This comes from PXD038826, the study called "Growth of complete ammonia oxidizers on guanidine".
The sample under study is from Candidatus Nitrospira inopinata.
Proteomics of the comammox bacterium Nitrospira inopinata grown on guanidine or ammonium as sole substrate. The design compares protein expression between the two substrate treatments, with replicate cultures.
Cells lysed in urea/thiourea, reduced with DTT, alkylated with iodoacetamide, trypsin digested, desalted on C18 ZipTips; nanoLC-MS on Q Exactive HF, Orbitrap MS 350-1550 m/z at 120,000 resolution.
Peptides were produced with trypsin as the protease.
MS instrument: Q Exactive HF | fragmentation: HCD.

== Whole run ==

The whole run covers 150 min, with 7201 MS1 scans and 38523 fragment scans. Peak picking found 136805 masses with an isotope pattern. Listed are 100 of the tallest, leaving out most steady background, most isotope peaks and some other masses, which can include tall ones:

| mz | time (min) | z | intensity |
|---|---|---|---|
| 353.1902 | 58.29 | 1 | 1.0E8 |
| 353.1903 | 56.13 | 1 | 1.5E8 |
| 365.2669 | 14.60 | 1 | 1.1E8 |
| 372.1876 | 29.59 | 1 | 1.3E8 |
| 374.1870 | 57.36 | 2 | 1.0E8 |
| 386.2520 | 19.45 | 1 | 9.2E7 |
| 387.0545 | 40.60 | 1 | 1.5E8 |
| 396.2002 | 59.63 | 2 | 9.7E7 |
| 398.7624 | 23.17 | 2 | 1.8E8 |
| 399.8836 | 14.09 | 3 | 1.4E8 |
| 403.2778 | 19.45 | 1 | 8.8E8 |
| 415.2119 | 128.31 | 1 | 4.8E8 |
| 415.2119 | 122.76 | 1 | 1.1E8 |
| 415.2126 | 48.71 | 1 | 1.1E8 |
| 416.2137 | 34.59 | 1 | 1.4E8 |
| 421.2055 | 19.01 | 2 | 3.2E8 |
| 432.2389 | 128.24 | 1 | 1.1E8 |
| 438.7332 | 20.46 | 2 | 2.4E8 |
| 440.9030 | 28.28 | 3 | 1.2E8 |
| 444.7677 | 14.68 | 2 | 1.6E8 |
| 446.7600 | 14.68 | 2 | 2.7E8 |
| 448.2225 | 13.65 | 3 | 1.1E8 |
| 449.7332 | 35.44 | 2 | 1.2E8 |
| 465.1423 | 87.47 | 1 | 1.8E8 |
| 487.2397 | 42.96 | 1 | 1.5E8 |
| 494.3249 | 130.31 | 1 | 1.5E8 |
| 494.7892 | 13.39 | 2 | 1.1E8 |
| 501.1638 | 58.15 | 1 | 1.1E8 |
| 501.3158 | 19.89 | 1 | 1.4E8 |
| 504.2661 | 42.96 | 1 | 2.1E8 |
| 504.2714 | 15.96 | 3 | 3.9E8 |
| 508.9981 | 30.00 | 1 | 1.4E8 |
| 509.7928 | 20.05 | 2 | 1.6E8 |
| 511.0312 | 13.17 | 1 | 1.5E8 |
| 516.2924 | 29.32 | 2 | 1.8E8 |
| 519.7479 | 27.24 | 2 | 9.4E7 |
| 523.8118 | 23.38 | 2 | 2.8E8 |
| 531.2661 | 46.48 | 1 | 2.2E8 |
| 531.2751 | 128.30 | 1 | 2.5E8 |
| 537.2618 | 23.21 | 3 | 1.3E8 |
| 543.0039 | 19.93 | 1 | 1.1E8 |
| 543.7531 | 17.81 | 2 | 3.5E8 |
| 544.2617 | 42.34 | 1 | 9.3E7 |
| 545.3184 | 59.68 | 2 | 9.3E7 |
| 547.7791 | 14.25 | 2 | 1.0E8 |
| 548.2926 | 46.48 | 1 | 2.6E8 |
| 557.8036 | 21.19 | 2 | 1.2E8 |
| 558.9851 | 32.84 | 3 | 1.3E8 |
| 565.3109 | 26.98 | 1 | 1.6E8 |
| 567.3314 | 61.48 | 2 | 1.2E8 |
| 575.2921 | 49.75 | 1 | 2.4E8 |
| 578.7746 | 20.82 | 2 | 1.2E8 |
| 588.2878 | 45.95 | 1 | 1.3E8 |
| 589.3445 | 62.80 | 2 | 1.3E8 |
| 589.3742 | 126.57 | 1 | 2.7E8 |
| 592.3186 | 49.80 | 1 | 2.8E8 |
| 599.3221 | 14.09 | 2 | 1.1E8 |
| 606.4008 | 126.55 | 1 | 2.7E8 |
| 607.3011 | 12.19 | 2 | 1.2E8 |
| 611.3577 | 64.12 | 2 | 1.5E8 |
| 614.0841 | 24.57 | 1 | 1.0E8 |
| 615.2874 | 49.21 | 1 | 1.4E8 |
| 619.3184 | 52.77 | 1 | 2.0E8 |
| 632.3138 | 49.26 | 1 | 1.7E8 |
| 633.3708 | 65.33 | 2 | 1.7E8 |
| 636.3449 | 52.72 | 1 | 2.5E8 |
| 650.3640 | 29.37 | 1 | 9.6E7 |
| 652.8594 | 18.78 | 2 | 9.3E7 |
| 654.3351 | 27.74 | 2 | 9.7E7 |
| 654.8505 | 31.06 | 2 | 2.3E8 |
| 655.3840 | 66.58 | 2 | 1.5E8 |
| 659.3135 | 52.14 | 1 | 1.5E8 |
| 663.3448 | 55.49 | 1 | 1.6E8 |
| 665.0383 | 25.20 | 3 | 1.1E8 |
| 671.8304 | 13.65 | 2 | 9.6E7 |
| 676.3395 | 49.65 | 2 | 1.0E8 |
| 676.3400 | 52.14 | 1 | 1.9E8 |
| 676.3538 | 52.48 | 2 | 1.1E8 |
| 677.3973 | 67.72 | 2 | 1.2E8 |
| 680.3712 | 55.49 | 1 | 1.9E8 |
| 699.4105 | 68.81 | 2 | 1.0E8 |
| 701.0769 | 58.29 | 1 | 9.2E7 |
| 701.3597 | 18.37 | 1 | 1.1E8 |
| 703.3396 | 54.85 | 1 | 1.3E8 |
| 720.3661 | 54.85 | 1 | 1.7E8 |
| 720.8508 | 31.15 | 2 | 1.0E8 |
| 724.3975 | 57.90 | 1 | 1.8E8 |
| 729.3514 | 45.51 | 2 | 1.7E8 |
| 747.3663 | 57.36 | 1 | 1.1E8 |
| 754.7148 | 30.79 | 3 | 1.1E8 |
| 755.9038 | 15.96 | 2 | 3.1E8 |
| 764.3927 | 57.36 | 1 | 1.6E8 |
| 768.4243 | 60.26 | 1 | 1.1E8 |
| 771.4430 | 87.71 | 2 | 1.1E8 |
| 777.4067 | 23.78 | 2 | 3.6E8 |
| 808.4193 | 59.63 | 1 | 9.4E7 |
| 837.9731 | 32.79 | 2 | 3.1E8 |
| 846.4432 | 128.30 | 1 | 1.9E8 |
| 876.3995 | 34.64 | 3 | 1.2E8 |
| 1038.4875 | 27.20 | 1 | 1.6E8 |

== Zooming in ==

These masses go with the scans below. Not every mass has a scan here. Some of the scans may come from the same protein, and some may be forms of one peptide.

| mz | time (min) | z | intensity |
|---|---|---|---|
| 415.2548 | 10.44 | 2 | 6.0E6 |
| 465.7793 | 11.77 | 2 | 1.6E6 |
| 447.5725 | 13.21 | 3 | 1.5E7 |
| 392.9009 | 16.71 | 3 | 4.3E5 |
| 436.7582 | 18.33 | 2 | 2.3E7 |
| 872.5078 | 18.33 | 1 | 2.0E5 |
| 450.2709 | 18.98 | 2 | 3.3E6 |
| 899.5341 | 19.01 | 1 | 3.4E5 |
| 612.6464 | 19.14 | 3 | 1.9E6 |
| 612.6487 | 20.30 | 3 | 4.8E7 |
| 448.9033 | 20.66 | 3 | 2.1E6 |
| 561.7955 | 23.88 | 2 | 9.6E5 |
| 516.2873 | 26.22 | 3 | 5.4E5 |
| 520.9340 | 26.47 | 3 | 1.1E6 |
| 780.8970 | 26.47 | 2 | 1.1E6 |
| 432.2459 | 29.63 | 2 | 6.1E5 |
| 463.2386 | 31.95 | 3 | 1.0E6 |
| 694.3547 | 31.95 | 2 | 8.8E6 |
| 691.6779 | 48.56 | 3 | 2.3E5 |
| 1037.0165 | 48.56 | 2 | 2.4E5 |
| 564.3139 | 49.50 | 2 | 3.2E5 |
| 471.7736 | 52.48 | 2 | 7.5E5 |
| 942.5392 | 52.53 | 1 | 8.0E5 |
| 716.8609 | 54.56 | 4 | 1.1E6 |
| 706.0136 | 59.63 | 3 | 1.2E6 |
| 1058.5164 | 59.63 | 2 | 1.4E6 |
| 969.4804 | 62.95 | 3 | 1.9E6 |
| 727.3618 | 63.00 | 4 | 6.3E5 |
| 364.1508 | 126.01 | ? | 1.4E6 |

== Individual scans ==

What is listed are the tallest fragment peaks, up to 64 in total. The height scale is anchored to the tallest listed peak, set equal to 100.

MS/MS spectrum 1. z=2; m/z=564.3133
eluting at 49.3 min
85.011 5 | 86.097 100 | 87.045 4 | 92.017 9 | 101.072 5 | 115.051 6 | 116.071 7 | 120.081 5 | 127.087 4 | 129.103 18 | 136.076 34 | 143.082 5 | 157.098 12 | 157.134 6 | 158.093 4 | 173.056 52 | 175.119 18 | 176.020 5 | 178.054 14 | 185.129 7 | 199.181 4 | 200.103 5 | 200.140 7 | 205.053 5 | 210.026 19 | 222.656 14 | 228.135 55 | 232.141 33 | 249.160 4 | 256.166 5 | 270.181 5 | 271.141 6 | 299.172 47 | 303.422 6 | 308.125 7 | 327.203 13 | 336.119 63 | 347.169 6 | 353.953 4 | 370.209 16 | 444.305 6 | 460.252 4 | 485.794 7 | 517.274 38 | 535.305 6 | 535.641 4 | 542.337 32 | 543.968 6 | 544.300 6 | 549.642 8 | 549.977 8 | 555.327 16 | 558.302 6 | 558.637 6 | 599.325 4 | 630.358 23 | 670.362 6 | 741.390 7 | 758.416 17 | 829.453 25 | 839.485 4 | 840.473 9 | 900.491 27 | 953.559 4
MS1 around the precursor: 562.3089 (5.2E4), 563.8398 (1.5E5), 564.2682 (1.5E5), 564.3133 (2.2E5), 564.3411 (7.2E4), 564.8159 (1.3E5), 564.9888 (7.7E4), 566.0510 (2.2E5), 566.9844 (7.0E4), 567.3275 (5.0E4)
Sequences that fit:
* [Carbamyl]-AIAAQIGLDGR [85%]
Source protein: Putative cation-transporting ATPase F (ctpF, A0A0S4KMH3, Candidatus Nitrospira)
Fragment ions:
  86.097 imm. L/I
  228.135 b2+
  173.056 int DG
  299.172 b3+
  517.274 y5+
  232.141 y2+
  900.491 y9+
  829.453 y8+
  630.358 y6+
  175.119 y1+
  758.416 y7+
  370.209 b4+
  200.140 a2+
  741.390 y7-NH3+
  185.129 int IA
  157.134 int IA-CO
  271.141 int AAQ
  115.051 b1+
  347.169 y3+
  200.103 int AQ
  101.072 imm. Q
  143.082 int AA
  256.166 int IAA
  158.093 y1-NH3+
  460.252 y4+

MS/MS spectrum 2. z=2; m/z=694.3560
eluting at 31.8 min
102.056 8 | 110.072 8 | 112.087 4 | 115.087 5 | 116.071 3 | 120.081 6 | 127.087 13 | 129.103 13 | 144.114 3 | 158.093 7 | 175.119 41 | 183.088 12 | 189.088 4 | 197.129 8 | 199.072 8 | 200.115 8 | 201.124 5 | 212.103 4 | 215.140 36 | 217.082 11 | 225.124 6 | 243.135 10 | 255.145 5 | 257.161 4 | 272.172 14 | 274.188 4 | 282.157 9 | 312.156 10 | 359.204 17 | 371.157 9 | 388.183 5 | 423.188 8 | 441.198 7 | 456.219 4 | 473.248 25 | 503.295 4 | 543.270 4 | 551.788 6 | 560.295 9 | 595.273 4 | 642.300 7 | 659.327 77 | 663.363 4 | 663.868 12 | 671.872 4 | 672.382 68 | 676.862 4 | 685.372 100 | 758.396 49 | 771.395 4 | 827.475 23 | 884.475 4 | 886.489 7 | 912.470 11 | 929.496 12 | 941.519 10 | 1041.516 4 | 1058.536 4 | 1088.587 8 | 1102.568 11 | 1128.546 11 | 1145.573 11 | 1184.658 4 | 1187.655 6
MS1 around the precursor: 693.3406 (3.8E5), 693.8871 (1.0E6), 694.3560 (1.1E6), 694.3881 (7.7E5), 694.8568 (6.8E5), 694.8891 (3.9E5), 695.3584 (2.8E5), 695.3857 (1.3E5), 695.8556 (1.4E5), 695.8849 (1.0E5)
Sequences that fit:
* ELSEK[Carbamyl]VWNSPR [90%]
Source protein: RsbT co-antagonist protein RsbRD N-terminal domain-containing protein (NITINOP_2676, A0A0S4KW83, Candidatus Nitrospira)
Fragment ions:
  659.327 y5+
  758.396 y6+
  175.119 y1+
  215.140 a2+
  473.248 y4+
  359.204 y3+
  272.172 y2+
  929.496 y7+
  217.082 int SE
  1128.546 y9-NH3+
  912.470 y7-NH3+
  1145.573 y9+
  312.156 b3-H2O+
  243.135 b2+
  102.056 a1+
  199.072 int SE-H2O
  642.300 y5-NH3+
  158.093 y1-NH3+
  441.198 b4-H2O+
  225.124 b2-H2O+
  388.183 int SEK[Carbamyl]
  201.124 int LS
  255.145 y2-NH3+
  112.087 imm. R-NH3
  1041.516 y8-NH3+
  1058.536 y8+
  456.219 y4-NH3+
  189.088 int SE-CO

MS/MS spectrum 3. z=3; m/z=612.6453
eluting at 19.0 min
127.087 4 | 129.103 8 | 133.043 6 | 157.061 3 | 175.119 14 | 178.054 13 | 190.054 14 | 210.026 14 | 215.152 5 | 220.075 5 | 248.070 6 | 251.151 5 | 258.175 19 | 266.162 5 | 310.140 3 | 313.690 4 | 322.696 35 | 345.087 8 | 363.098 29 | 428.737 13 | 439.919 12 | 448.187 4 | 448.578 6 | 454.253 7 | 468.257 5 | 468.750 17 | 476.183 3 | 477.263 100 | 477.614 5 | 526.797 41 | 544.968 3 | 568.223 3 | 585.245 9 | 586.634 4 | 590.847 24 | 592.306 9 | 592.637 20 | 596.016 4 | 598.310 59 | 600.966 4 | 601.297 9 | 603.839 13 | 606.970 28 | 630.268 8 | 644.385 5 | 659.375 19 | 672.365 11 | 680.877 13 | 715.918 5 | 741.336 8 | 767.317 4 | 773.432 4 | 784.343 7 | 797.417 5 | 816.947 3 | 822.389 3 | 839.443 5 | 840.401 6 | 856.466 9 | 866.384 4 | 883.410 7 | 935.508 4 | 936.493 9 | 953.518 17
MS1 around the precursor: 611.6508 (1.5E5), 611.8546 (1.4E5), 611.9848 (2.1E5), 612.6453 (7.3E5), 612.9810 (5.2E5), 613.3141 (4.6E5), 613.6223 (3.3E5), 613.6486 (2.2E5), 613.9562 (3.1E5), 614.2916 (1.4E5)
Sequences that fit:
* C[Carbamidomethyl]SDLHK[Carbamyl]VPPDELRAR [50%]
* [Carbamyl]-C[Carbamidomethyl]SDLHKVPPDELRAR [20%]
Source protein: RsbT co-antagonist protein RsbRD N-terminal domain-containing protein (NITINOP_2676, A0A0S4KW83, Candidatus Nitrospira), if the peptide is right
Fragment ions (top candidate):
  477.263 y8++
  526.797 y9++
  322.696 y5++
  363.098 b3+
  606.970 prec-NH3+++
  258.175 y4++
  953.518 y8+
  468.750 y8-NH3++
  175.119 y1+
  603.839 y10-NH3++
  680.877 y11++
  428.737 y7++
  672.365 y11-NH3++
  936.493 y8-NH3+
  856.466 y7+
  345.087 b3-H2O+
  784.343 b6+
  883.410 b7+
  133.043 a1+
  248.070 b2+
  220.075 a2+
  839.443 y7-NH3+
  251.151 int LH
  468.257 y8-H2O++
  644.385 y5+
  866.384 b7-NH3+
  767.317 b6-NH3+
  448.187 a4+
  313.690 y5-H2O++
  935.508 y8-H2O+
  476.183 b4+
  310.140 int PPD

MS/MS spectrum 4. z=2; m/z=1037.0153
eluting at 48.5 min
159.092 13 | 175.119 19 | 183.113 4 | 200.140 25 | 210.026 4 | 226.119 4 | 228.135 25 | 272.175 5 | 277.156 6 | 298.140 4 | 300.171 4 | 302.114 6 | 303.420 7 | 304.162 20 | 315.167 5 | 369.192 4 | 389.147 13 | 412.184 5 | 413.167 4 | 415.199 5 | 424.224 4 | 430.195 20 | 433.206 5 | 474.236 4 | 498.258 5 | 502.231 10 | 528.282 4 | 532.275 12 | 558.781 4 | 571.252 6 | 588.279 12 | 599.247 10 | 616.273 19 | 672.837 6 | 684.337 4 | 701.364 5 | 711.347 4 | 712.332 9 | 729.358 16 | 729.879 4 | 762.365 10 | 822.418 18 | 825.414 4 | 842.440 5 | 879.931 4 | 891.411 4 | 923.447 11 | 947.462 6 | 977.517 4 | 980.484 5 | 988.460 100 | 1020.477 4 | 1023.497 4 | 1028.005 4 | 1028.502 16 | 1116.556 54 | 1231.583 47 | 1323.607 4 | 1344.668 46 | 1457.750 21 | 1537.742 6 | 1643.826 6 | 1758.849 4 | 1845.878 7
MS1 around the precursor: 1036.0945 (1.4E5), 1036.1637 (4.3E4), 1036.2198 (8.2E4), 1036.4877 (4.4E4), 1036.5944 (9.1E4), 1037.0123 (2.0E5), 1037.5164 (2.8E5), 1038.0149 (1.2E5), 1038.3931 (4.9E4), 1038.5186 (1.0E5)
Sequences that fit:
* NLSDWLLDKPETEVEER [99%]
Source protein: RsbT co-antagonist protein RsbRD N-terminal domain-containing protein (NITINOP_2676, A0A0S4KW83, Candidatus Nitrospira)
Fragment ions:
  988.460 y8+
  1116.556 y9+
  1231.583 y10+
  1344.668 y11+
  228.135 b2+
  200.140 a2+
  1457.750 y12+
  430.195 b4+
  304.162 y2+
  616.273 b5+
  175.119 y1+
  822.418 y13++
  1028.502 prec-NH3++
  729.358 b6+
  389.147 int SDW
  159.092 imm. W
  588.279 a5+
  532.275 y4+
  923.447 y15++
  762.365 y6+
  502.231 int LSDW
  599.247 b5-NH3+
  712.332 b6-NH3+
  1845.878 y15+
  1643.826 y13+
  302.114 int DW
  672.837 y11++
  272.175 int WL-CO
  412.184 b4-H2O+
  433.206 y3+
  701.364 a6+
  315.167 b3+
  415.199 y3-H2O+
  842.440 b7+
  1028.005 prec-H2O++
  300.171 int WL
  879.931 y14++
  558.781 y9++
  528.282 int DWLL
  891.411 y7+
  825.414 b7-NH3+
  1758.849 y14+
  413.167 b4-NH3+
  298.140 b3-NH3+
  711.347 b6-H2O+

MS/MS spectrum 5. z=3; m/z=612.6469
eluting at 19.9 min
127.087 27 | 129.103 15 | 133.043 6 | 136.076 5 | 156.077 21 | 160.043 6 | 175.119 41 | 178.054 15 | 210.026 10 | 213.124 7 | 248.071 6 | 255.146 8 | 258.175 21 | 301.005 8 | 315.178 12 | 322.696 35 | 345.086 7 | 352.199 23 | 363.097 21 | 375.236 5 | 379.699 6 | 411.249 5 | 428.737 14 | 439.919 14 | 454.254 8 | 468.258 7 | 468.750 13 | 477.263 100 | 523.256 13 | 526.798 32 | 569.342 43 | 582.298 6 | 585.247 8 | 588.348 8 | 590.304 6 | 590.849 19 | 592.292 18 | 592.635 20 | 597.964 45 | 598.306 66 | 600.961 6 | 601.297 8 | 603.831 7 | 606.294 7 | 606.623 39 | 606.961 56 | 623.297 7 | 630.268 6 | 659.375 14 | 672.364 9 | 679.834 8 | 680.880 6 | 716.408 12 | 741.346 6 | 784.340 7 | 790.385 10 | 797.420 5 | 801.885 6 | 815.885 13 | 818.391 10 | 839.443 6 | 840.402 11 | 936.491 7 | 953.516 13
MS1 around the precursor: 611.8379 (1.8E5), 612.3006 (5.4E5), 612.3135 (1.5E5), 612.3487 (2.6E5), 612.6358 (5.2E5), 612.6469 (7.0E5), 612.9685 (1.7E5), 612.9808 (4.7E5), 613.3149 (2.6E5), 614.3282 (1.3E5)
Sequences that fit: no peptide assigned

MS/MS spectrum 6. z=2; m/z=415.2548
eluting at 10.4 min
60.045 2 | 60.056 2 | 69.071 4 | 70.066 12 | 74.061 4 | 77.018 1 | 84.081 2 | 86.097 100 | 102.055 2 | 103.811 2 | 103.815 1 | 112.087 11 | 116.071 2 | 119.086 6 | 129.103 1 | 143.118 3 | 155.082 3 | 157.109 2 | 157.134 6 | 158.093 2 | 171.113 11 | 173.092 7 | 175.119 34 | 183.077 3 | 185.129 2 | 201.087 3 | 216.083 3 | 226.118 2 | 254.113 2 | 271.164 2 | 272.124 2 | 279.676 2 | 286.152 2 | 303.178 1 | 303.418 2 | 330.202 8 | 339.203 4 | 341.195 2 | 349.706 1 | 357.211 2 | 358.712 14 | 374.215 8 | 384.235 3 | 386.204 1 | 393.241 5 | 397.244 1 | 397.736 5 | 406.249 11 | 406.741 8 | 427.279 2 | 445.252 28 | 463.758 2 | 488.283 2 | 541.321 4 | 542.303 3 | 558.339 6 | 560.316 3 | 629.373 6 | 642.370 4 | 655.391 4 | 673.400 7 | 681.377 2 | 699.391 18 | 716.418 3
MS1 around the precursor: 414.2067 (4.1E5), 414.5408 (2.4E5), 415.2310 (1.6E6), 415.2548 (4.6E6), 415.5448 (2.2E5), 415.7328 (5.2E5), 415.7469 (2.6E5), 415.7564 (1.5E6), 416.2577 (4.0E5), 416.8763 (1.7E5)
Sequences that fit:
* IGTNLRR [99%]
Source protein: RsbT co-antagonist protein RsbRD N-terminal domain-containing protein (NITINOP_2676, A0A0S4KW83, Candidatus Nitrospira)
Fragment ions:
  86.097 imm. L/I
  175.119 y1+
  699.391 y6-NH3+
  358.712 y6++
  112.087 imm. R-NH3
  171.113 b2+
  406.249 prec-H2O++
  330.202 y5++
  406.741 prec-NH3++
  655.391 b6+
  541.321 y4-NH3+
  642.370 y5-NH3+
  74.061 imm. T
  716.418 y6+
  384.235 int NLR
  143.118 a2+
  427.279 y3-NH3+
  157.109 y1-H2O+
  271.164 y4-NH3++
  279.676 y4++
  158.093 y1-NH3+
  349.706 y6-H2O++
  386.204 b4+
Probably co-isolated: EAAIAAQR (2+, m/z 415.23): b2+ 201.087, b3+ 272.124, y2+ 303.178, y3+ 374.215, y4+ 445.252, y5+ 558.339, y6+ 629.373

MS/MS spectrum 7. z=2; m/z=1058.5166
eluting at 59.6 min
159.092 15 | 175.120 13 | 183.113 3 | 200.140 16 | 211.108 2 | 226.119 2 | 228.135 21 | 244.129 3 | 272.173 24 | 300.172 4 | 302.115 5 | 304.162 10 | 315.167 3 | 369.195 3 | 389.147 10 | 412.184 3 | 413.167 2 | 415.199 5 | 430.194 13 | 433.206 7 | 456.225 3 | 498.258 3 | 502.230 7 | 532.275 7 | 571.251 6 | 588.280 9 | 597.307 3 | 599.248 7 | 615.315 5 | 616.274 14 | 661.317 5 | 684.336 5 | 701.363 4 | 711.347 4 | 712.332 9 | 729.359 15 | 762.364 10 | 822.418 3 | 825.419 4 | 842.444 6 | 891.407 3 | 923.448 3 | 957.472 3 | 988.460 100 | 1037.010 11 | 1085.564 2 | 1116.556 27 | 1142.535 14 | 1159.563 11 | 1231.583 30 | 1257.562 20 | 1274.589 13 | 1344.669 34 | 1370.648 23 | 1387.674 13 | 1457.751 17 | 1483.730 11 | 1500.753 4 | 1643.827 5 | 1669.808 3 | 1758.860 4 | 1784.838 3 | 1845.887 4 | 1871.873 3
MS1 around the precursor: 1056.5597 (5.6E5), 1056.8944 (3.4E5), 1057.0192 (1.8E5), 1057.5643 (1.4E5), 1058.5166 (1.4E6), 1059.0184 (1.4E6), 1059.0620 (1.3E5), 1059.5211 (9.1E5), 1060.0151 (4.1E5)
Relative to scan 4, this peptide measures about 43.00 Da heavier. The peaks in common include that scan's b7+, y1+, y2+, y3+, y4+, y6+, y7+ and y8+. Shifted by that mass: scan 4's y9+ to 1159.563, y10+ to 1274.589, y11+ to 1387.674, y12+ to 1500.753.
Sequences that fit:
* NLSDWLLDK[Carbamyl]PETEVEER [90%]
Source protein: RsbT co-antagonist protein RsbRD N-terminal domain-containing protein (NITINOP_2676, A0A0S4KW83, Candidatus Nitrospira)
Fragment ions:
  988.460 y8+
  1370.648 y11-NH3+
  228.135 b2+
  1257.562 y10-NH3+
  200.140 a2+
  729.359 b6+
  159.092 imm. W
  1142.535 y9-NH3+
  616.274 b5+
  1387.674 y11+
  1274.589 y10+
  430.194 b4+
  175.120 y1+
  1483.730 y12-NH3+
  1159.563 y9+
  389.147 int SDW
  304.162 y2+
  762.364 y6+
  588.280 a5+
  712.332 b6-NH3+
  532.275 y4+
  599.248 b5-NH3+
  433.206 y3+
  502.230 int LSDW
  842.444 b7+
  302.115 int DW
  415.199 y3-H2O+
  661.317 y5+
  300.172 int WL
  825.419 b7-NH3+
  1500.753 y12+
  701.363 a6+
  711.347 b6-H2O+
  412.184 b4-H2O+
  1784.838 y14-NH3+
  891.407 y7+
  315.167 b3+
  1669.808 y13-NH3+
  957.472 b8+
  1871.873 y15-NH3+
  413.167 b4-NH3+
  211.108 b2-NH3+

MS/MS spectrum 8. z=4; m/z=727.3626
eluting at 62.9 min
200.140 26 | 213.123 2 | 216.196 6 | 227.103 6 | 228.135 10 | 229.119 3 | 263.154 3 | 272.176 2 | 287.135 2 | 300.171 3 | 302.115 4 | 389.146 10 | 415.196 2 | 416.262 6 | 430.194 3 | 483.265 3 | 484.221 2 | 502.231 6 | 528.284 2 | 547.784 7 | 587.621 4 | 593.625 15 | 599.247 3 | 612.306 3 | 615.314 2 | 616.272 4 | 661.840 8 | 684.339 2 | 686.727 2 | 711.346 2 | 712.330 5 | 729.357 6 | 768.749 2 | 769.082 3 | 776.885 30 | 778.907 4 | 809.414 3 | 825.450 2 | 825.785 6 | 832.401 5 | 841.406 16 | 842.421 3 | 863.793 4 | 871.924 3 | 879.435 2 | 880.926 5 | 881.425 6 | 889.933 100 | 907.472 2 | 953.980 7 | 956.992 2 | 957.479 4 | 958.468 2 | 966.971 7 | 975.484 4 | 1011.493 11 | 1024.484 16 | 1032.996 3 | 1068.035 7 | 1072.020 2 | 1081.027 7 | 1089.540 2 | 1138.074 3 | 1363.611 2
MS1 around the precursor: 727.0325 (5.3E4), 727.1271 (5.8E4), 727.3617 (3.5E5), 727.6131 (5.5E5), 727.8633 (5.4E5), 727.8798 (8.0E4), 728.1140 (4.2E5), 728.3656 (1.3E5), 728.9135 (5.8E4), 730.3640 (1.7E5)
Relative to scan 7, this peptide measures about 790.40 Da heavier. The peaks in common include scan 7's b2+, b4+, b5+ and b6+.
Sequences that fit:
* NLSDWLLDK[Carbamyl]PETEVEERYTELGAR [85%]
Source protein: RsbT co-antagonist protein RsbRD N-terminal domain-containing protein (NITINOP_2676, A0A0S4KW83, Candidatus Nitrospira)
Fragment ions:
  889.933 y15++
  776.885 y13++
  200.140 a2+
  841.406 y14++
  1024.484 y17-NH3++
  593.625 y15+++
  228.135 b2+
  389.146 int SDW
  661.840 y11++
  1081.027 y18-NH3++
  966.971 y16-NH3++
  547.784 y9++
  729.357 b6+
  881.425 y15-NH3++
  416.262 y4+
  502.231 int LSDW
  227.103 int PE
  832.401 y14-H2O++
  880.926 y15-H2O++
  712.330 b6-NH3+
  616.272 b5+
  302.115 int DW
  975.484 y16++
  1032.996 y17++
  842.421 b14++
  430.194 b4+
  612.306 y10++
  300.171 int WL
  599.247 b5-NH3+
  809.414 y7+
  229.119 int LD
  483.265 y8++
  272.176 int WL-CO
  1089.540 y18++
  528.284 y5-NH3+
  415.196 int DWL
  287.135 int DK[Carbamyl]
  711.346 b6-H2O+

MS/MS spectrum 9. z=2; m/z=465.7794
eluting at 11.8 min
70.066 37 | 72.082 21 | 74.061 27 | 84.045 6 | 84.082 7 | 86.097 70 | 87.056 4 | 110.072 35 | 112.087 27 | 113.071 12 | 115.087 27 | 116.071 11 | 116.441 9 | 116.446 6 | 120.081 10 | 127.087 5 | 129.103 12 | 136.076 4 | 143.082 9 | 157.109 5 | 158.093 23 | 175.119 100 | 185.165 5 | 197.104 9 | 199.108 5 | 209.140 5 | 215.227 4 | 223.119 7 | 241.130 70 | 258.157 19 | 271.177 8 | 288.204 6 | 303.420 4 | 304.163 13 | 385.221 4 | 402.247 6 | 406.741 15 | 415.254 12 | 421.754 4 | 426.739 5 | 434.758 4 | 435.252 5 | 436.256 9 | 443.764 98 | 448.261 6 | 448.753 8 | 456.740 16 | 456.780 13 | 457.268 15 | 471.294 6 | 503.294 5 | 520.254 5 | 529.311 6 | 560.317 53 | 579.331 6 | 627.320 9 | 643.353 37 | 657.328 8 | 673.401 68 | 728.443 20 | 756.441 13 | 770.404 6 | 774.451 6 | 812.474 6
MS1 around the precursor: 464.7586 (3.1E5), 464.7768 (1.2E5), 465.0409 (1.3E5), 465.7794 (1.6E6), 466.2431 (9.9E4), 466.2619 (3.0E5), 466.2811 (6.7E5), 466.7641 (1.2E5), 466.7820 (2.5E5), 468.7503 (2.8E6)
Sequences that fit:
* TRIGTNLR [99%]
Source protein: RsbT co-antagonist protein RsbRD N-terminal domain-containing protein (NITINOP_2676, A0A0S4KW83, Candidatus Nitrospira)
Fragment ions:
  175.119 y1+
  241.130 b2-NH3+
  86.097 imm. L/I
  673.401 y6+
  560.317 y5+
  643.353 b6+
  74.061 a1+
  112.087 imm. R-NH3
  158.093 y1-NH3+
  728.443 a7+
  258.157 b2+
  457.268 prec-NH3++
  406.741 y7-NH3++
  756.441 b7+
  415.254 y7++
  271.177 y2-NH3+
  402.247 y3+
  529.311 b5+
  812.474 y7-NH3+
  288.204 y2+
  503.294 y4+
  157.109 y1-H2O+
  87.056 imm. N
  385.221 y3-NH3+

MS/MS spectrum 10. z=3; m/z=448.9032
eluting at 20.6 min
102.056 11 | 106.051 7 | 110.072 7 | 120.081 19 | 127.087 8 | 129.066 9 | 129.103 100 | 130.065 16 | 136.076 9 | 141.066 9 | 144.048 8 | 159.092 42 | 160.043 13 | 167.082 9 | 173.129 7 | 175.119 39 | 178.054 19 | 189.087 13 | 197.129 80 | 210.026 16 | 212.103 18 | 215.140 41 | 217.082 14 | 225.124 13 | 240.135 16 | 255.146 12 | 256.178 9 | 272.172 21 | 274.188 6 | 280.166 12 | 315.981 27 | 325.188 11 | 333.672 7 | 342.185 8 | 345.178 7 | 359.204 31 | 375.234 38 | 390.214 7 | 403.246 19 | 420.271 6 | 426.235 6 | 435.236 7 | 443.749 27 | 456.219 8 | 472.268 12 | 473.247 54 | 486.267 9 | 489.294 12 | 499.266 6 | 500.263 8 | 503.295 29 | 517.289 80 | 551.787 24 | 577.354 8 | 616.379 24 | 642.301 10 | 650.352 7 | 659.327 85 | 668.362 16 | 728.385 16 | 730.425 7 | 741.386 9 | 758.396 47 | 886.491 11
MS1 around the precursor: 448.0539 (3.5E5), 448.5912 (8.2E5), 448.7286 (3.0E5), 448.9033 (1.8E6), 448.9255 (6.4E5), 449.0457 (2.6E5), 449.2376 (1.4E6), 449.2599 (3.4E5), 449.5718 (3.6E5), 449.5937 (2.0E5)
Compared with scan 2, this peptide measures about 43.01 Da lighter. Shared peaks include that scan's y1+, y2+, y3+, y4+, y5+ and y6+. Shifted by that mass: that scan's y7+ to 886.491.
Sequences that fit:
* ELSEKVWNSPR [99%]
Source protein: RsbT co-antagonist protein RsbRD N-terminal domain-containing protein (NITINOP_2676, A0A0S4KW83, Candidatus Nitrospira)
Fragment ions:
  659.327 y5+
  473.247 y4+
  758.396 y6+
  159.092 imm. W
  215.140 a2+
  175.119 y1+
  359.204 y3+
  443.749 y7++
  551.787 y9++
  272.172 y2+
  668.362 b6-H2O+
  225.124 b2-H2O+
  255.146 y2-NH3+
  102.056 a1+
  886.491 y7+
  642.301 y5-NH3+
  456.219 y4-NH3+
  435.236 y7-NH3++
  345.178 int SEK
  499.266 y8-H2O++

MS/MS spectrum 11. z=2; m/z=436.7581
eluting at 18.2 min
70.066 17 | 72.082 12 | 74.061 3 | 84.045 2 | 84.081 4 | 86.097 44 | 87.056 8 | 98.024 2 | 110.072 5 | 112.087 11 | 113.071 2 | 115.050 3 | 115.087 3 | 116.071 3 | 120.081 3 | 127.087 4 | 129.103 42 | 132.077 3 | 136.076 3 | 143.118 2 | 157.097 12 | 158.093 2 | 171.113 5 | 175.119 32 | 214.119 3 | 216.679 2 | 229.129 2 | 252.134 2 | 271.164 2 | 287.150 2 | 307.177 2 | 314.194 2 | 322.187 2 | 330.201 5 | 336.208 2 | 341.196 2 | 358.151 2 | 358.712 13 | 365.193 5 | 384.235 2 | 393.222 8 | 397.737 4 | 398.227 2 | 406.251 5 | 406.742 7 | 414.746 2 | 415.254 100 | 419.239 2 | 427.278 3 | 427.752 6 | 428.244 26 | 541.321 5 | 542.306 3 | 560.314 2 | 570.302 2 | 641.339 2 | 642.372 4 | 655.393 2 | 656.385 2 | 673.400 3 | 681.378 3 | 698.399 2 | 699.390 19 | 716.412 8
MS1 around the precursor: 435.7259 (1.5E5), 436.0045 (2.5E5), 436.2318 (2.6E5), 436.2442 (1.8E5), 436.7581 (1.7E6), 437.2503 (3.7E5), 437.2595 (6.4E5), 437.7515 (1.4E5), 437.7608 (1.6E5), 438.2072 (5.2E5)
Relative to scan 6, this peptide measures about 43.01 Da heavier. Shared peaks include scan 6's y1+, y5++, y6+ and y6++. Moved by the same mass: scan 6's b2+ to 214.119, b6+ to 698.399.
Sequences that fit:
* [Carbamyl]-IGTNLRR [85%]
Source protein: RsbT co-antagonist protein RsbRD N-terminal domain-containing protein (NITINOP_2676, A0A0S4KW83, Candidatus Nitrospira)
Fragment ions:
  86.097 imm. L/I
  129.103 a1+
  175.119 y1+
  428.244 prec-NH3++
  699.390 y6-NH3+
  358.712 y6++
  157.097 b1+
  112.087 imm. R-NH3
  87.056 imm. N
  716.412 y6+
  427.752 prec-H2O++
  541.321 y4-NH3+
  330.201 y5++
  642.372 y5-NH3+
  214.119 b2+
  427.278 y3-NH3+
  74.061 imm. T
  698.399 b6+
  158.093 y1-NH3+
  271.164 y4-NH3++
  314.194 y2-NH3+
  384.235 int NLR

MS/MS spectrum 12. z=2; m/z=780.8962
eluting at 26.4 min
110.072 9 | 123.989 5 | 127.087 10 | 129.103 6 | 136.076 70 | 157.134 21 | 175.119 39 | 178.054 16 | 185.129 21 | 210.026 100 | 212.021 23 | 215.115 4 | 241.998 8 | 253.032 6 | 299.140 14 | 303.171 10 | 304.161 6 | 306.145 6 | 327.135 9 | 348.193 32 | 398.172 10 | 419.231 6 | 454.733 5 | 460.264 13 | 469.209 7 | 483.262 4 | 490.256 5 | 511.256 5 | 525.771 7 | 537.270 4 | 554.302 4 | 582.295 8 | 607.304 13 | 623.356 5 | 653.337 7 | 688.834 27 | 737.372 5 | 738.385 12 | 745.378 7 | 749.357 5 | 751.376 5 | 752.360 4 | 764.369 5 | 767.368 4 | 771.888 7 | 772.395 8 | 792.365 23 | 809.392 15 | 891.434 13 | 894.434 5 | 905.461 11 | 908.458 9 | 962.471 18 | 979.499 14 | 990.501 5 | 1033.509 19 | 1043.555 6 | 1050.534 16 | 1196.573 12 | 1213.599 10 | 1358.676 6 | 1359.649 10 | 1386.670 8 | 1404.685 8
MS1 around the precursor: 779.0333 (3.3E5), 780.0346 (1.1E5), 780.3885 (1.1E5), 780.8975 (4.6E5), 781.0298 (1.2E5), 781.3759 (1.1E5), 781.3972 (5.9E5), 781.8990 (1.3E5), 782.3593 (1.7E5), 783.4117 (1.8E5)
Sequences that fit:
* ALYYAAVGYERER [99%]
Source protein: RsbT co-antagonist protein RsbRD N-terminal domain-containing protein (NITINOP_2676, A0A0S4KW83, Candidatus Nitrospira)
Fragment ions:
  136.076 imm. Y
  175.119 y1+
  348.193 b3+
  688.834 y11++
  792.365 y6-NH3+
  185.129 b2+
  157.134 a2+
  1033.509 y9-NH3+
  962.471 y8-NH3+
  1050.534 y9+
  809.392 y6+
  979.499 y8+
  299.140 int YY-CO
  891.434 y7-NH3+
  460.264 y3+
  607.304 y10++
  1196.573 y10-NH3+
  1359.649 y11-NH3+
  1213.599 y10+
  398.172 int YYA
  908.458 y7+
  327.135 int YY
  1386.670 b12+
  772.395 prec-H2O++ isotope
  582.295 b5+
  525.771 y9++
  653.337 b6+
  469.209 int YYAA
  745.378 y12++
  771.888 prec-H2O++
  1358.676 a12+
  306.145 int YAA
  304.161 y2+
  511.256 b4+
  454.733 y7++
  490.256 y8++
  554.302 a5+
  483.262 a4+

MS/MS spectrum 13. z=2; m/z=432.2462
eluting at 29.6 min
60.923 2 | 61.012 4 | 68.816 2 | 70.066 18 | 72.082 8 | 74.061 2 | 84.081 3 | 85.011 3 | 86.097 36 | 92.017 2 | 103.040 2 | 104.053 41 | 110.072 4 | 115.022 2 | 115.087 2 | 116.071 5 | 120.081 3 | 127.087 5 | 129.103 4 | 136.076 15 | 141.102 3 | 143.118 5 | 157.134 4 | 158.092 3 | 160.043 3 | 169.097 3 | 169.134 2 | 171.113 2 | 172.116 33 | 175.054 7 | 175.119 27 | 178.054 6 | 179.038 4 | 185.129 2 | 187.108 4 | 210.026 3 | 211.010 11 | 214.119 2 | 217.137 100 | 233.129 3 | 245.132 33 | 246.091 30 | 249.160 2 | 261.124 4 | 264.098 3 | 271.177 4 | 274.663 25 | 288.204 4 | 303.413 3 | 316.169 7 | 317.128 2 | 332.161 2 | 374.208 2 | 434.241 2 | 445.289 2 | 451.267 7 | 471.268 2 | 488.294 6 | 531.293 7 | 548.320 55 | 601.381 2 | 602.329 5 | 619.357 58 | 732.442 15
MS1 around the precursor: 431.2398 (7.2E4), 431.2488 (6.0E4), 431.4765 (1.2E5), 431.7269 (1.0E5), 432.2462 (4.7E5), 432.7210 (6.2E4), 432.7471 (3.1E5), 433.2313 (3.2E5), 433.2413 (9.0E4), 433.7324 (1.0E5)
Sequences that fit:
* MLAPYLR [99%]
Source protein: JmjC domain-containing protein (NITINOP_0349, A0A0S4KPP8, Candidatus Nitrospira)
Fragment ions:
  217.137 a2+
  619.357 y5+
  548.320 y4+
  104.053 imm. M
  86.097 imm. L/I
  245.132 b2+
  175.119 y1+
  274.663 y4++
  70.066 imm. P
  732.442 y6+
  136.076 imm. Y
  316.169 b3+
  451.267 y3+
  531.293 y4-NH3+
  602.329 y5-NH3+
  261.124 int PY
  157.134 int LA-CO
  288.204 y2+
  271.177 y2-NH3+
  233.129 int PY-CO
  158.092 y1-NH3+
  169.097 int AP
  141.102 int AP-CO
  374.208 int PYL
  185.129 int LA
  332.161 int APY
  434.241 y3-NH3+

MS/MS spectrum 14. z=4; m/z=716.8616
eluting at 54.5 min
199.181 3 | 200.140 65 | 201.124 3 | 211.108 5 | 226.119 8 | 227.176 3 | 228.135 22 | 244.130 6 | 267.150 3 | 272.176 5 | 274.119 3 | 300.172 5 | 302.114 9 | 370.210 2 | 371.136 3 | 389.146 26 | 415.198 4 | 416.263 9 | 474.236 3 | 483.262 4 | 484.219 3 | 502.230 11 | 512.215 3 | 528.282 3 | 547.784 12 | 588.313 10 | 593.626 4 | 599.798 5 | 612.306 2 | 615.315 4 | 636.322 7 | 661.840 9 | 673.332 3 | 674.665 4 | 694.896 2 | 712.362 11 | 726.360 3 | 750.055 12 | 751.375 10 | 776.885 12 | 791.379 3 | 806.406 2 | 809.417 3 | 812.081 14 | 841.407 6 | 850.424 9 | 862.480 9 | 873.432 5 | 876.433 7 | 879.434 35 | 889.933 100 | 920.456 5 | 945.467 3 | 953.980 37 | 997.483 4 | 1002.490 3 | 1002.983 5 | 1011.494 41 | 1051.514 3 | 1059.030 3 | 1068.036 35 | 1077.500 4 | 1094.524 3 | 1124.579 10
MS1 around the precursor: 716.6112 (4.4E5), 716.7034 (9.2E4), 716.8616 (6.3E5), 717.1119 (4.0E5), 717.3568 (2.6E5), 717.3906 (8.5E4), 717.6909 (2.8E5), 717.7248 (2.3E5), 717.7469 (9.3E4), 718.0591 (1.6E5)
Sequences that fit:
* NLSDWLLDKPETEVEERYTELGAR with an M+1 precursor [99%]
Source protein: RsbT co-antagonist protein RsbRD N-terminal domain-containing protein (NITINOP_2676, A0A0S4KW83, Candidatus Nitrospira)
Fragment ions:
  889.933 y15++
  200.140 a2+
  1011.494 y17++
  953.980 y16++
  1068.036 y18++
  879.434 y22+++
  389.146 int SDW
  228.135 b2+
  812.081 y20+++
  776.885 y13++
  750.055 y19+++
  547.784 y9++
  502.230 int LSDW
  712.362 y18+++
  1124.579 y19++
  850.424 y21+++
  302.114 int DW
  661.840 y11++
  416.263 y4+
  636.322 y16+++
  876.433 b15-H2O++
  841.407 y14++
  244.130 int DK
  272.176 int WL-CO
  211.108 b2-NH3+
  300.172 int WL
  873.432 b22+++
  1002.983 y17-NH3++
  415.198 int DWL
  593.626 y15+++
  483.262 y8++
  674.665 y17+++
  371.136 int SDW-H2O
  201.124 int LS
  945.467 y16-NH3++
  274.119 int DW-CO
  199.181 int LL-CO
  809.417 y7+
  528.282 y5-NH3+
  1059.030 y18-H2O++
  1002.490 y17-H2O++
  227.176 int LL
  726.360 y12++
  612.306 y10++

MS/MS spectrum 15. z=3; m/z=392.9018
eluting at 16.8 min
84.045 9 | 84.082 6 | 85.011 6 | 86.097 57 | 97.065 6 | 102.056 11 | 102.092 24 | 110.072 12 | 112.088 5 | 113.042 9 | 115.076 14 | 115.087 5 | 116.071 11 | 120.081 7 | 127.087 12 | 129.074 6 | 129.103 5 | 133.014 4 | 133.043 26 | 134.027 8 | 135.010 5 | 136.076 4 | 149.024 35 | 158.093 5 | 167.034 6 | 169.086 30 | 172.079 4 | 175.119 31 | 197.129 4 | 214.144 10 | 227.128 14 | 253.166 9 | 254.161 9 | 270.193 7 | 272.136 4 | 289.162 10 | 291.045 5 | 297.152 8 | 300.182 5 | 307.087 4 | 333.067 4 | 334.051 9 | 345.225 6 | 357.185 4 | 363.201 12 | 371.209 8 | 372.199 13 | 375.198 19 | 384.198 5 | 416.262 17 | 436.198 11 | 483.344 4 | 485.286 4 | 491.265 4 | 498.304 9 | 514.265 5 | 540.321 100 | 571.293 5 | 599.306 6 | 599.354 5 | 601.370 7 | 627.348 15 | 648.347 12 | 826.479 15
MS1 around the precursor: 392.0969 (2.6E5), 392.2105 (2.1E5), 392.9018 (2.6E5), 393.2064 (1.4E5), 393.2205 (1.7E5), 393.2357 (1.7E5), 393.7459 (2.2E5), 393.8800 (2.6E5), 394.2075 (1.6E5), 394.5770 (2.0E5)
Sequences that fit:
* PPRPEAIAAVR [99%]
Source protein: Putative cation-transporting ATPase F (ctpF, A0A0S4KMH3, Candidatus Nitrospira)
Fragment ions:
  540.321 y10++
  86.097 imm. L/I
  175.119 y1+
  416.262 y4+
  826.479 y8+
  648.347 b6+
  102.056 imm. E
  289.162 b5++
  84.045 imm. E-H2O
  345.225 y3+
  158.093 y1-NH3+
  112.088 imm. R-NH3

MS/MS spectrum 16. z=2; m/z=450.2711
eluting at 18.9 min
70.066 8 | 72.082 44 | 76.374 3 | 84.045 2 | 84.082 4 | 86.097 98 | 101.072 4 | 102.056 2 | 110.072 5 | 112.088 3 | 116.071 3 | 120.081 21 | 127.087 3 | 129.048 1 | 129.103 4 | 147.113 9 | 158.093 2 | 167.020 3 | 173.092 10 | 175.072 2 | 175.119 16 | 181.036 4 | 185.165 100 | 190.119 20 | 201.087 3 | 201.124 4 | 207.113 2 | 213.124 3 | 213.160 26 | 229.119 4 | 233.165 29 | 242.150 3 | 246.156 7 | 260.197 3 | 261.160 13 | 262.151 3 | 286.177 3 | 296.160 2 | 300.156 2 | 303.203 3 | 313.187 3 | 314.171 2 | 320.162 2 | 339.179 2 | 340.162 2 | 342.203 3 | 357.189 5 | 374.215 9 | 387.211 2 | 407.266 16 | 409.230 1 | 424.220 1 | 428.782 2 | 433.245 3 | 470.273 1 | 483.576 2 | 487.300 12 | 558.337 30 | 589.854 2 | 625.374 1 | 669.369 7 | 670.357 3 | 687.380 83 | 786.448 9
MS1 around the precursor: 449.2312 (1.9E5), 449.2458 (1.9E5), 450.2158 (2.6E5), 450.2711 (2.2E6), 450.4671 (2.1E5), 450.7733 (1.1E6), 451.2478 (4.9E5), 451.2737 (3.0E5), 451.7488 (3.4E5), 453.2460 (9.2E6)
Sequences that fit:
* LVEALQAR [99%]
Source protein: Putative cation-transporting ATPase F (ctpF, A0A0S4KMH3, Candidatus Nitrospira)
Fragment ions:
  185.165 a2+
  86.097 imm. L/I
  687.380 y6+
  72.082 imm. V
  558.337 y5+
  213.160 b2+
  175.119 y1+
  487.300 y4+
  173.092 int EA-CO
  374.215 y3+
  786.448 y7+
  669.369 y6-H2O+
  246.156 y2+
  357.189 y3-NH3+
  201.124 int VE-CO
  229.119 int VE
  101.072 imm. Q
  201.087 int EA
  313.187 int ALQ
  242.150 int LQ
  112.088 imm. R-NH3
  670.357 y6-NH3+
  342.203 b3+
  102.056 imm. E
  158.093 y1-NH3+
  296.160 int EAL-H2O
  84.045 imm. E-H2O
  314.171 int EAL
  300.156 int VEA
  470.273 y4-NH3+

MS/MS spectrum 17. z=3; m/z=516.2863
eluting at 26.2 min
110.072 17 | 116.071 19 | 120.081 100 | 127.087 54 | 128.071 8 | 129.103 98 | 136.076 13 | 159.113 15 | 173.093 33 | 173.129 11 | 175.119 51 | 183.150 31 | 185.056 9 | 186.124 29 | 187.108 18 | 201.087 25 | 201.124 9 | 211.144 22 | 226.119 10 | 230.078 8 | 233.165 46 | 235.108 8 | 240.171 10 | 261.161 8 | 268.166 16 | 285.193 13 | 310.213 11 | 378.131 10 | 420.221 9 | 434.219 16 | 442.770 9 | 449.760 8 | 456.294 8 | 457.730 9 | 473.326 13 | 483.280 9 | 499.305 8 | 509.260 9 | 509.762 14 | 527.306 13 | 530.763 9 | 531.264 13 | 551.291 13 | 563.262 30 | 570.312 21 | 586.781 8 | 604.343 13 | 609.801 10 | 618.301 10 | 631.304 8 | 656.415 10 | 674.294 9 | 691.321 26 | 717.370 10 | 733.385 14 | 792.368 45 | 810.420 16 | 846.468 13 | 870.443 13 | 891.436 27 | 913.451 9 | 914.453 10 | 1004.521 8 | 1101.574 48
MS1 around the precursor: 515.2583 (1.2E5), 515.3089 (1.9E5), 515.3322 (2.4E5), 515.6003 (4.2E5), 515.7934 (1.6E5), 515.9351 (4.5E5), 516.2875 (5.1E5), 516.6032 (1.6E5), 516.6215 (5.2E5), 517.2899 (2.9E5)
Sequences that fit:
* LFGKPIVTQEQMR [99%]
Source protein: Hypoxanthine phosphoribosyltransferase (hpt, A0A0S4KVQ1, Candidatus Nitrospira)
Fragment ions:
  120.081 imm. F
  175.119 y1+
  1101.574 y9+
  233.165 a2+
  792.368 y6+
  563.262 y4+
  891.436 y7+
  691.321 y5+
  434.219 y3+
  551.291 y9++
  310.213 int PIV
  656.415 b6+
  674.294 y5-NH3+
  1004.521 y8+
  261.161 b2+

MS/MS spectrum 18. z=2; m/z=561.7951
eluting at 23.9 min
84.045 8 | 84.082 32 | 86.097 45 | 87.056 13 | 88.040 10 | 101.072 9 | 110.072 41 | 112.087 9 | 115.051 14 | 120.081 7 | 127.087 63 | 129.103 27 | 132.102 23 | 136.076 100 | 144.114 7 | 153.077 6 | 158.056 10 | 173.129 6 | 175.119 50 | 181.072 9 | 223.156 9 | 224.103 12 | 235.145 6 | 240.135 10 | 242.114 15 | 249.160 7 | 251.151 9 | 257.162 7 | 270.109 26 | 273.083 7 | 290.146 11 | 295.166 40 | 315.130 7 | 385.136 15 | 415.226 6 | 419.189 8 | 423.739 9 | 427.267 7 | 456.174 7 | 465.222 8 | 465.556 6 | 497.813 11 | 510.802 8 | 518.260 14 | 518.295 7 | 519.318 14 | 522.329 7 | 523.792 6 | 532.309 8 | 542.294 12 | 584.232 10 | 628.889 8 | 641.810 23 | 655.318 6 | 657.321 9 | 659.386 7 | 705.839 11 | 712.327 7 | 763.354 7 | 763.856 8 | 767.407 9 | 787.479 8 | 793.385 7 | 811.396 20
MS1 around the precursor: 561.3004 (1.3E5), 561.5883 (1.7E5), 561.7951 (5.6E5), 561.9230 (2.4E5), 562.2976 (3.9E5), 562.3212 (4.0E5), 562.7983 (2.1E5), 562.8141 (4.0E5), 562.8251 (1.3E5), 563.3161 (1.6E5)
Sequences that fit:
* K[Carbamyl]DDAQKVYL [25%]
* [Carbamyl]-KDDAQKVYL [5%]
Source protein: RsbT co-antagonist protein RsbRD N-terminal domain-containing protein (NITINOP_2676, A0A0S4KW83, Candidatus Nitrospira), if the peptide is right
Fragment ions (top candidate):
  136.076 imm. Y
  86.097 imm. L/I
  295.166 y2+
  84.082 imm. K-NH3
  270.109 b2-NH3+
  132.102 y1+
  811.396 b7-NH3+
  385.136 b3-NH3+
  88.040 imm. D
  584.232 b5-NH3+
  101.072 imm. Q
  84.045 imm. Q-NH3
  315.130 int DAQ
  144.114 a1+
  712.327 b6-NH3+
  427.267 int AQKV
  522.329 y4+
  456.174 b4-NH3+

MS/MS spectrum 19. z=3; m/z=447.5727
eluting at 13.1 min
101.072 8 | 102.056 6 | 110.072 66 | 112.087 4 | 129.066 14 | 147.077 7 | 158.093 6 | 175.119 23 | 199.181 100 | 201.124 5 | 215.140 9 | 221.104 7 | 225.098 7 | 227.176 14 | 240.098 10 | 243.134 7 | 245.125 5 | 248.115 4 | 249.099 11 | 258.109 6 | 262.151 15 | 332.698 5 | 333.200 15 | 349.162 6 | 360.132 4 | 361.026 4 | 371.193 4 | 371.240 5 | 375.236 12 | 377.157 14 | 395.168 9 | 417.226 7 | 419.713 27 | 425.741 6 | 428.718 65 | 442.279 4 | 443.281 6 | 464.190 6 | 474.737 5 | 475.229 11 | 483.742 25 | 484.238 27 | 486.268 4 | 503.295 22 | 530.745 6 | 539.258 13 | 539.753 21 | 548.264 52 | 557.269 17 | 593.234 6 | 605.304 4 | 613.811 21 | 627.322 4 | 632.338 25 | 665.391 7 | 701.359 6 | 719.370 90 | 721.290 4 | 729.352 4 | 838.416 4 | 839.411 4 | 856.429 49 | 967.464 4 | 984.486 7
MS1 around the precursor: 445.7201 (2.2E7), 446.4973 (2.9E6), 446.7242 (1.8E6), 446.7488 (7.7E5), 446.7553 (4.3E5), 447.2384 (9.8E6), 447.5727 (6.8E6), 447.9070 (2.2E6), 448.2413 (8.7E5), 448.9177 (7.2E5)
Sequences that fit:
* LIEQHSEQLSR with an M+1 precursor [99%]
Source protein: RsbT co-antagonist protein RsbRD N-terminal domain-containing protein (NITINOP_2676, A0A0S4KW83, Candidatus Nitrospira)
Fragment ions:
  199.181 a2+
  719.370 y6+
  110.072 imm. H
  428.718 y7++
  548.264 y9-H2O++
  856.429 y7+
  419.713 y7-H2O++
  484.238 y8-NH3++
  632.338 y5+
  483.742 y8-H2O++
  175.119 y1+
  503.295 y4+
  613.811 y10++
  557.269 y9++
  262.151 y2+
  227.176 b2+
  377.157 int EQH-H2O
  375.236 y3+
  240.098 int EQ-H2O
  215.140 int IE-CO
  395.168 int EQH
  101.072 imm. Q
  984.486 y8+
  243.134 int IE
  225.098 int HS
  102.056 imm. E
  701.359 y6-H2O+
  158.093 y1-NH3+
  258.109 int EQ
  245.125 y2-NH3+
  201.124 int LS
  838.416 y7-H2O+
  112.087 imm. R-NH3
  486.268 y4-NH3+
  371.193 int IEQ
  967.464 y8-NH3+

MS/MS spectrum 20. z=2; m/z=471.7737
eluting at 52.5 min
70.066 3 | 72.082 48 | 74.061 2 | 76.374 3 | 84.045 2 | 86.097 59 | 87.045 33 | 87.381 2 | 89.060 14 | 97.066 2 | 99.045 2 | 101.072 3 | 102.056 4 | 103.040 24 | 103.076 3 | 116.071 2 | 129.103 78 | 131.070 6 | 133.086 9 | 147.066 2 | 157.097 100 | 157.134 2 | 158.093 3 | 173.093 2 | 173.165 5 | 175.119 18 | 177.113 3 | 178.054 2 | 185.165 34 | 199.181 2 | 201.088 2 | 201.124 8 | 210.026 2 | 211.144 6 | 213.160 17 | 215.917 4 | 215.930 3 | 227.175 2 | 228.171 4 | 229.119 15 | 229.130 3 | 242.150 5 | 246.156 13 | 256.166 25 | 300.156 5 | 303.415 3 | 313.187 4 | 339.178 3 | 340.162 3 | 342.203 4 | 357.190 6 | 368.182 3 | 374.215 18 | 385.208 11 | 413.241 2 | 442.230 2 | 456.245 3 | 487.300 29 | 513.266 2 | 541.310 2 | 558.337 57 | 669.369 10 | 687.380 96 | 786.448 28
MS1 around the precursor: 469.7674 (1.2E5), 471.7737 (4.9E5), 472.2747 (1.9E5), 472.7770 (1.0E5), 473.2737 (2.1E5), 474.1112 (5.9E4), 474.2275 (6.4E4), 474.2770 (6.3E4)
Against scan 16, the neutral mass is about 43.01 Da heavier. Shared peaks include that scan's y1+, y2+, y3+, y4+, y5+, y6+ and y7+. Moved by the same mass: scan 16's b2+ to 256.166, b3+ to 385.208.
Sequences that fit:
* [Carbamyl]-LVEALQAR [85%]
Source protein: Putative cation-transporting ATPase F (ctpF, A0A0S4KMH3, Candidatus Nitrospira)
Fragment ions:
  157.097 b1+
  687.380 y6+
  129.103 a1+
  86.097 imm. L/I
  558.337 y5+
  72.082 imm. V
  487.300 y4+
  786.448 y7+
  256.166 b2+
  374.215 y3+
  175.119 y1+
  229.119 int VE
  246.156 y2+
  385.208 b3+
  669.369 y6-H2O+
  201.124 int VE-CO
  357.190 y3-NH3+
  242.150 int LQ
  300.156 int VEA
  102.056 imm. E
  313.187 int ALQ
  228.171 a2+
  456.245 b4+
  101.072 imm. Q
  158.093 y1-NH3+
  229.130 y2-NH3+
  442.230 int EALQ
  201.088 int EA
  173.093 int EA-CO
  413.241 int VEAL
  541.310 y5-NH3+
  84.045 imm. E-H2O

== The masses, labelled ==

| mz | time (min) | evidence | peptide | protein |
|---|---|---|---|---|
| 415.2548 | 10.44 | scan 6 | IGTNLRR | RsbT co-antagonist protein RsbRD N-terminal domain-containing protein (A0A0S4KW83) |
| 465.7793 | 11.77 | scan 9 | TRIGTNLR | RsbT co-antagonist protein RsbRD N-terminal domain-containing protein (A0A0S4KW83) |
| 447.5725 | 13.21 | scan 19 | LIEQHSEQLSR with an M+1 precursor | RsbT co-antagonist protein RsbRD N-terminal domain-containing protein (A0A0S4KW83) |
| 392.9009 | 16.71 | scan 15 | PPRPEAIAAVR | ctpF |
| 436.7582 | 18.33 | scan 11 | [Carbamyl]-IGTNLRR | RsbT co-antagonist protein RsbRD N-terminal domain-containing protein (A0A0S4KW83) |
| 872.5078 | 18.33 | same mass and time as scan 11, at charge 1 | [Carbamyl]-IGTNLRR | RsbT co-antagonist protein RsbRD N-terminal domain-containing protein (A0A0S4KW83) |
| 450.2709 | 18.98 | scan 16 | LVEALQAR | ctpF |
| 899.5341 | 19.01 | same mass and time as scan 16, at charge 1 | LVEALQAR | ctpF |
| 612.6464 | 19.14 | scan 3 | C[Carbamidomethyl]SDLHK[Carbamyl]VPPDELRAR (only a guess) | RsbT co-antagonist protein RsbRD N-terminal domain-containing protein (A0A0S4KW83), if the peptide is right |
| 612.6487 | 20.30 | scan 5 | unknown | - |
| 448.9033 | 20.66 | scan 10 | ELSEKVWNSPR | RsbT co-antagonist protein RsbRD N-terminal domain-containing protein (A0A0S4KW83) |
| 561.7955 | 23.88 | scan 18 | K[Carbamyl]DDAQKVYL (only a guess) | RsbT co-antagonist protein RsbRD N-terminal domain-containing protein (A0A0S4KW83), if the peptide is right |
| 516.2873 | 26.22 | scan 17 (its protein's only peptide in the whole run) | LFGKPIVTQEQMR | hpt (rests on one peptide) |
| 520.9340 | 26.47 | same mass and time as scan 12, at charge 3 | ALYYAAVGYERER | RsbT co-antagonist protein RsbRD N-terminal domain-containing protein (A0A0S4KW83) |
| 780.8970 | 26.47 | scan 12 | ALYYAAVGYERER | RsbT co-antagonist protein RsbRD N-terminal domain-containing protein (A0A0S4KW83) |
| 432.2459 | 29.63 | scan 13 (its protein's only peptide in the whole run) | MLAPYLR | JmjC domain-containing protein (A0A0S4KPP8) (rests on one peptide) |
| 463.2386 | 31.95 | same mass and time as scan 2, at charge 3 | ELSEK[Carbamyl]VWNSPR | RsbT co-antagonist protein RsbRD N-terminal domain-containing protein (A0A0S4KW83) |
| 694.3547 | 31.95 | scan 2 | ELSEK[Carbamyl]VWNSPR | RsbT co-antagonist protein RsbRD N-terminal domain-containing protein (A0A0S4KW83) |
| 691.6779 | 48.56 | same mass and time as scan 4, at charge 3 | NLSDWLLDKPETEVEER | RsbT co-antagonist protein RsbRD N-terminal domain-containing protein (A0A0S4KW83) |
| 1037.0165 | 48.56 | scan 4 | NLSDWLLDKPETEVEER | RsbT co-antagonist protein RsbRD N-terminal domain-containing protein (A0A0S4KW83) |
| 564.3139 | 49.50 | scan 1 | [Carbamyl]-AIAAQIGLDGR | ctpF |
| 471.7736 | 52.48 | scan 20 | [Carbamyl]-LVEALQAR | ctpF |
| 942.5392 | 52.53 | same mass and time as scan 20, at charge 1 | [Carbamyl]-LVEALQAR | ctpF |
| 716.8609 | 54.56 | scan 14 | NLSDWLLDKPETEVEERYTELGAR with an M+1 precursor | RsbT co-antagonist protein RsbRD N-terminal domain-containing protein (A0A0S4KW83) |
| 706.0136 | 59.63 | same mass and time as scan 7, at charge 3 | NLSDWLLDK[Carbamyl]PETEVEER | RsbT co-antagonist protein RsbRD N-terminal domain-containing protein (A0A0S4KW83) |
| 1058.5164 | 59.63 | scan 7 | NLSDWLLDK[Carbamyl]PETEVEER | RsbT co-antagonist protein RsbRD N-terminal domain-containing protein (A0A0S4KW83) |
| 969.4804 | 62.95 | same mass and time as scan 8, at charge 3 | NLSDWLLDK[Carbamyl]PETEVEERYTELGAR | RsbT co-antagonist protein RsbRD N-terminal domain-containing protein (A0A0S4KW83) |
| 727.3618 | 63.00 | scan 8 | NLSDWLLDK[Carbamyl]PETEVEERYTELGAR | RsbT co-antagonist protein RsbRD N-terminal domain-containing protein (A0A0S4KW83) |
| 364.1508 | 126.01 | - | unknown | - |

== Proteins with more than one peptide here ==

- Scans 1, 15, 16 and 20: 3 peptides of Putative cation-transporting ATPase F (ctpF, A0A0S4KMH3, Candidatus Nitrospira). These scans cover residues 539-549, 571-581 and 626-633 of its 912 residues.
- Scans 2, 4, 6, 7, 8, 9, 10, 11, 12, 14 and 19: 7 peptides of RsbT co-antagonist protein RsbRD N-terminal domain-containing protein (NITINOP_2676, A0A0S4KW83, Candidatus Nitrospira). These scans cover residues 9-30, 52-75 and 130-151 of its 161 residues. Scans 3 and 18 may belong here too.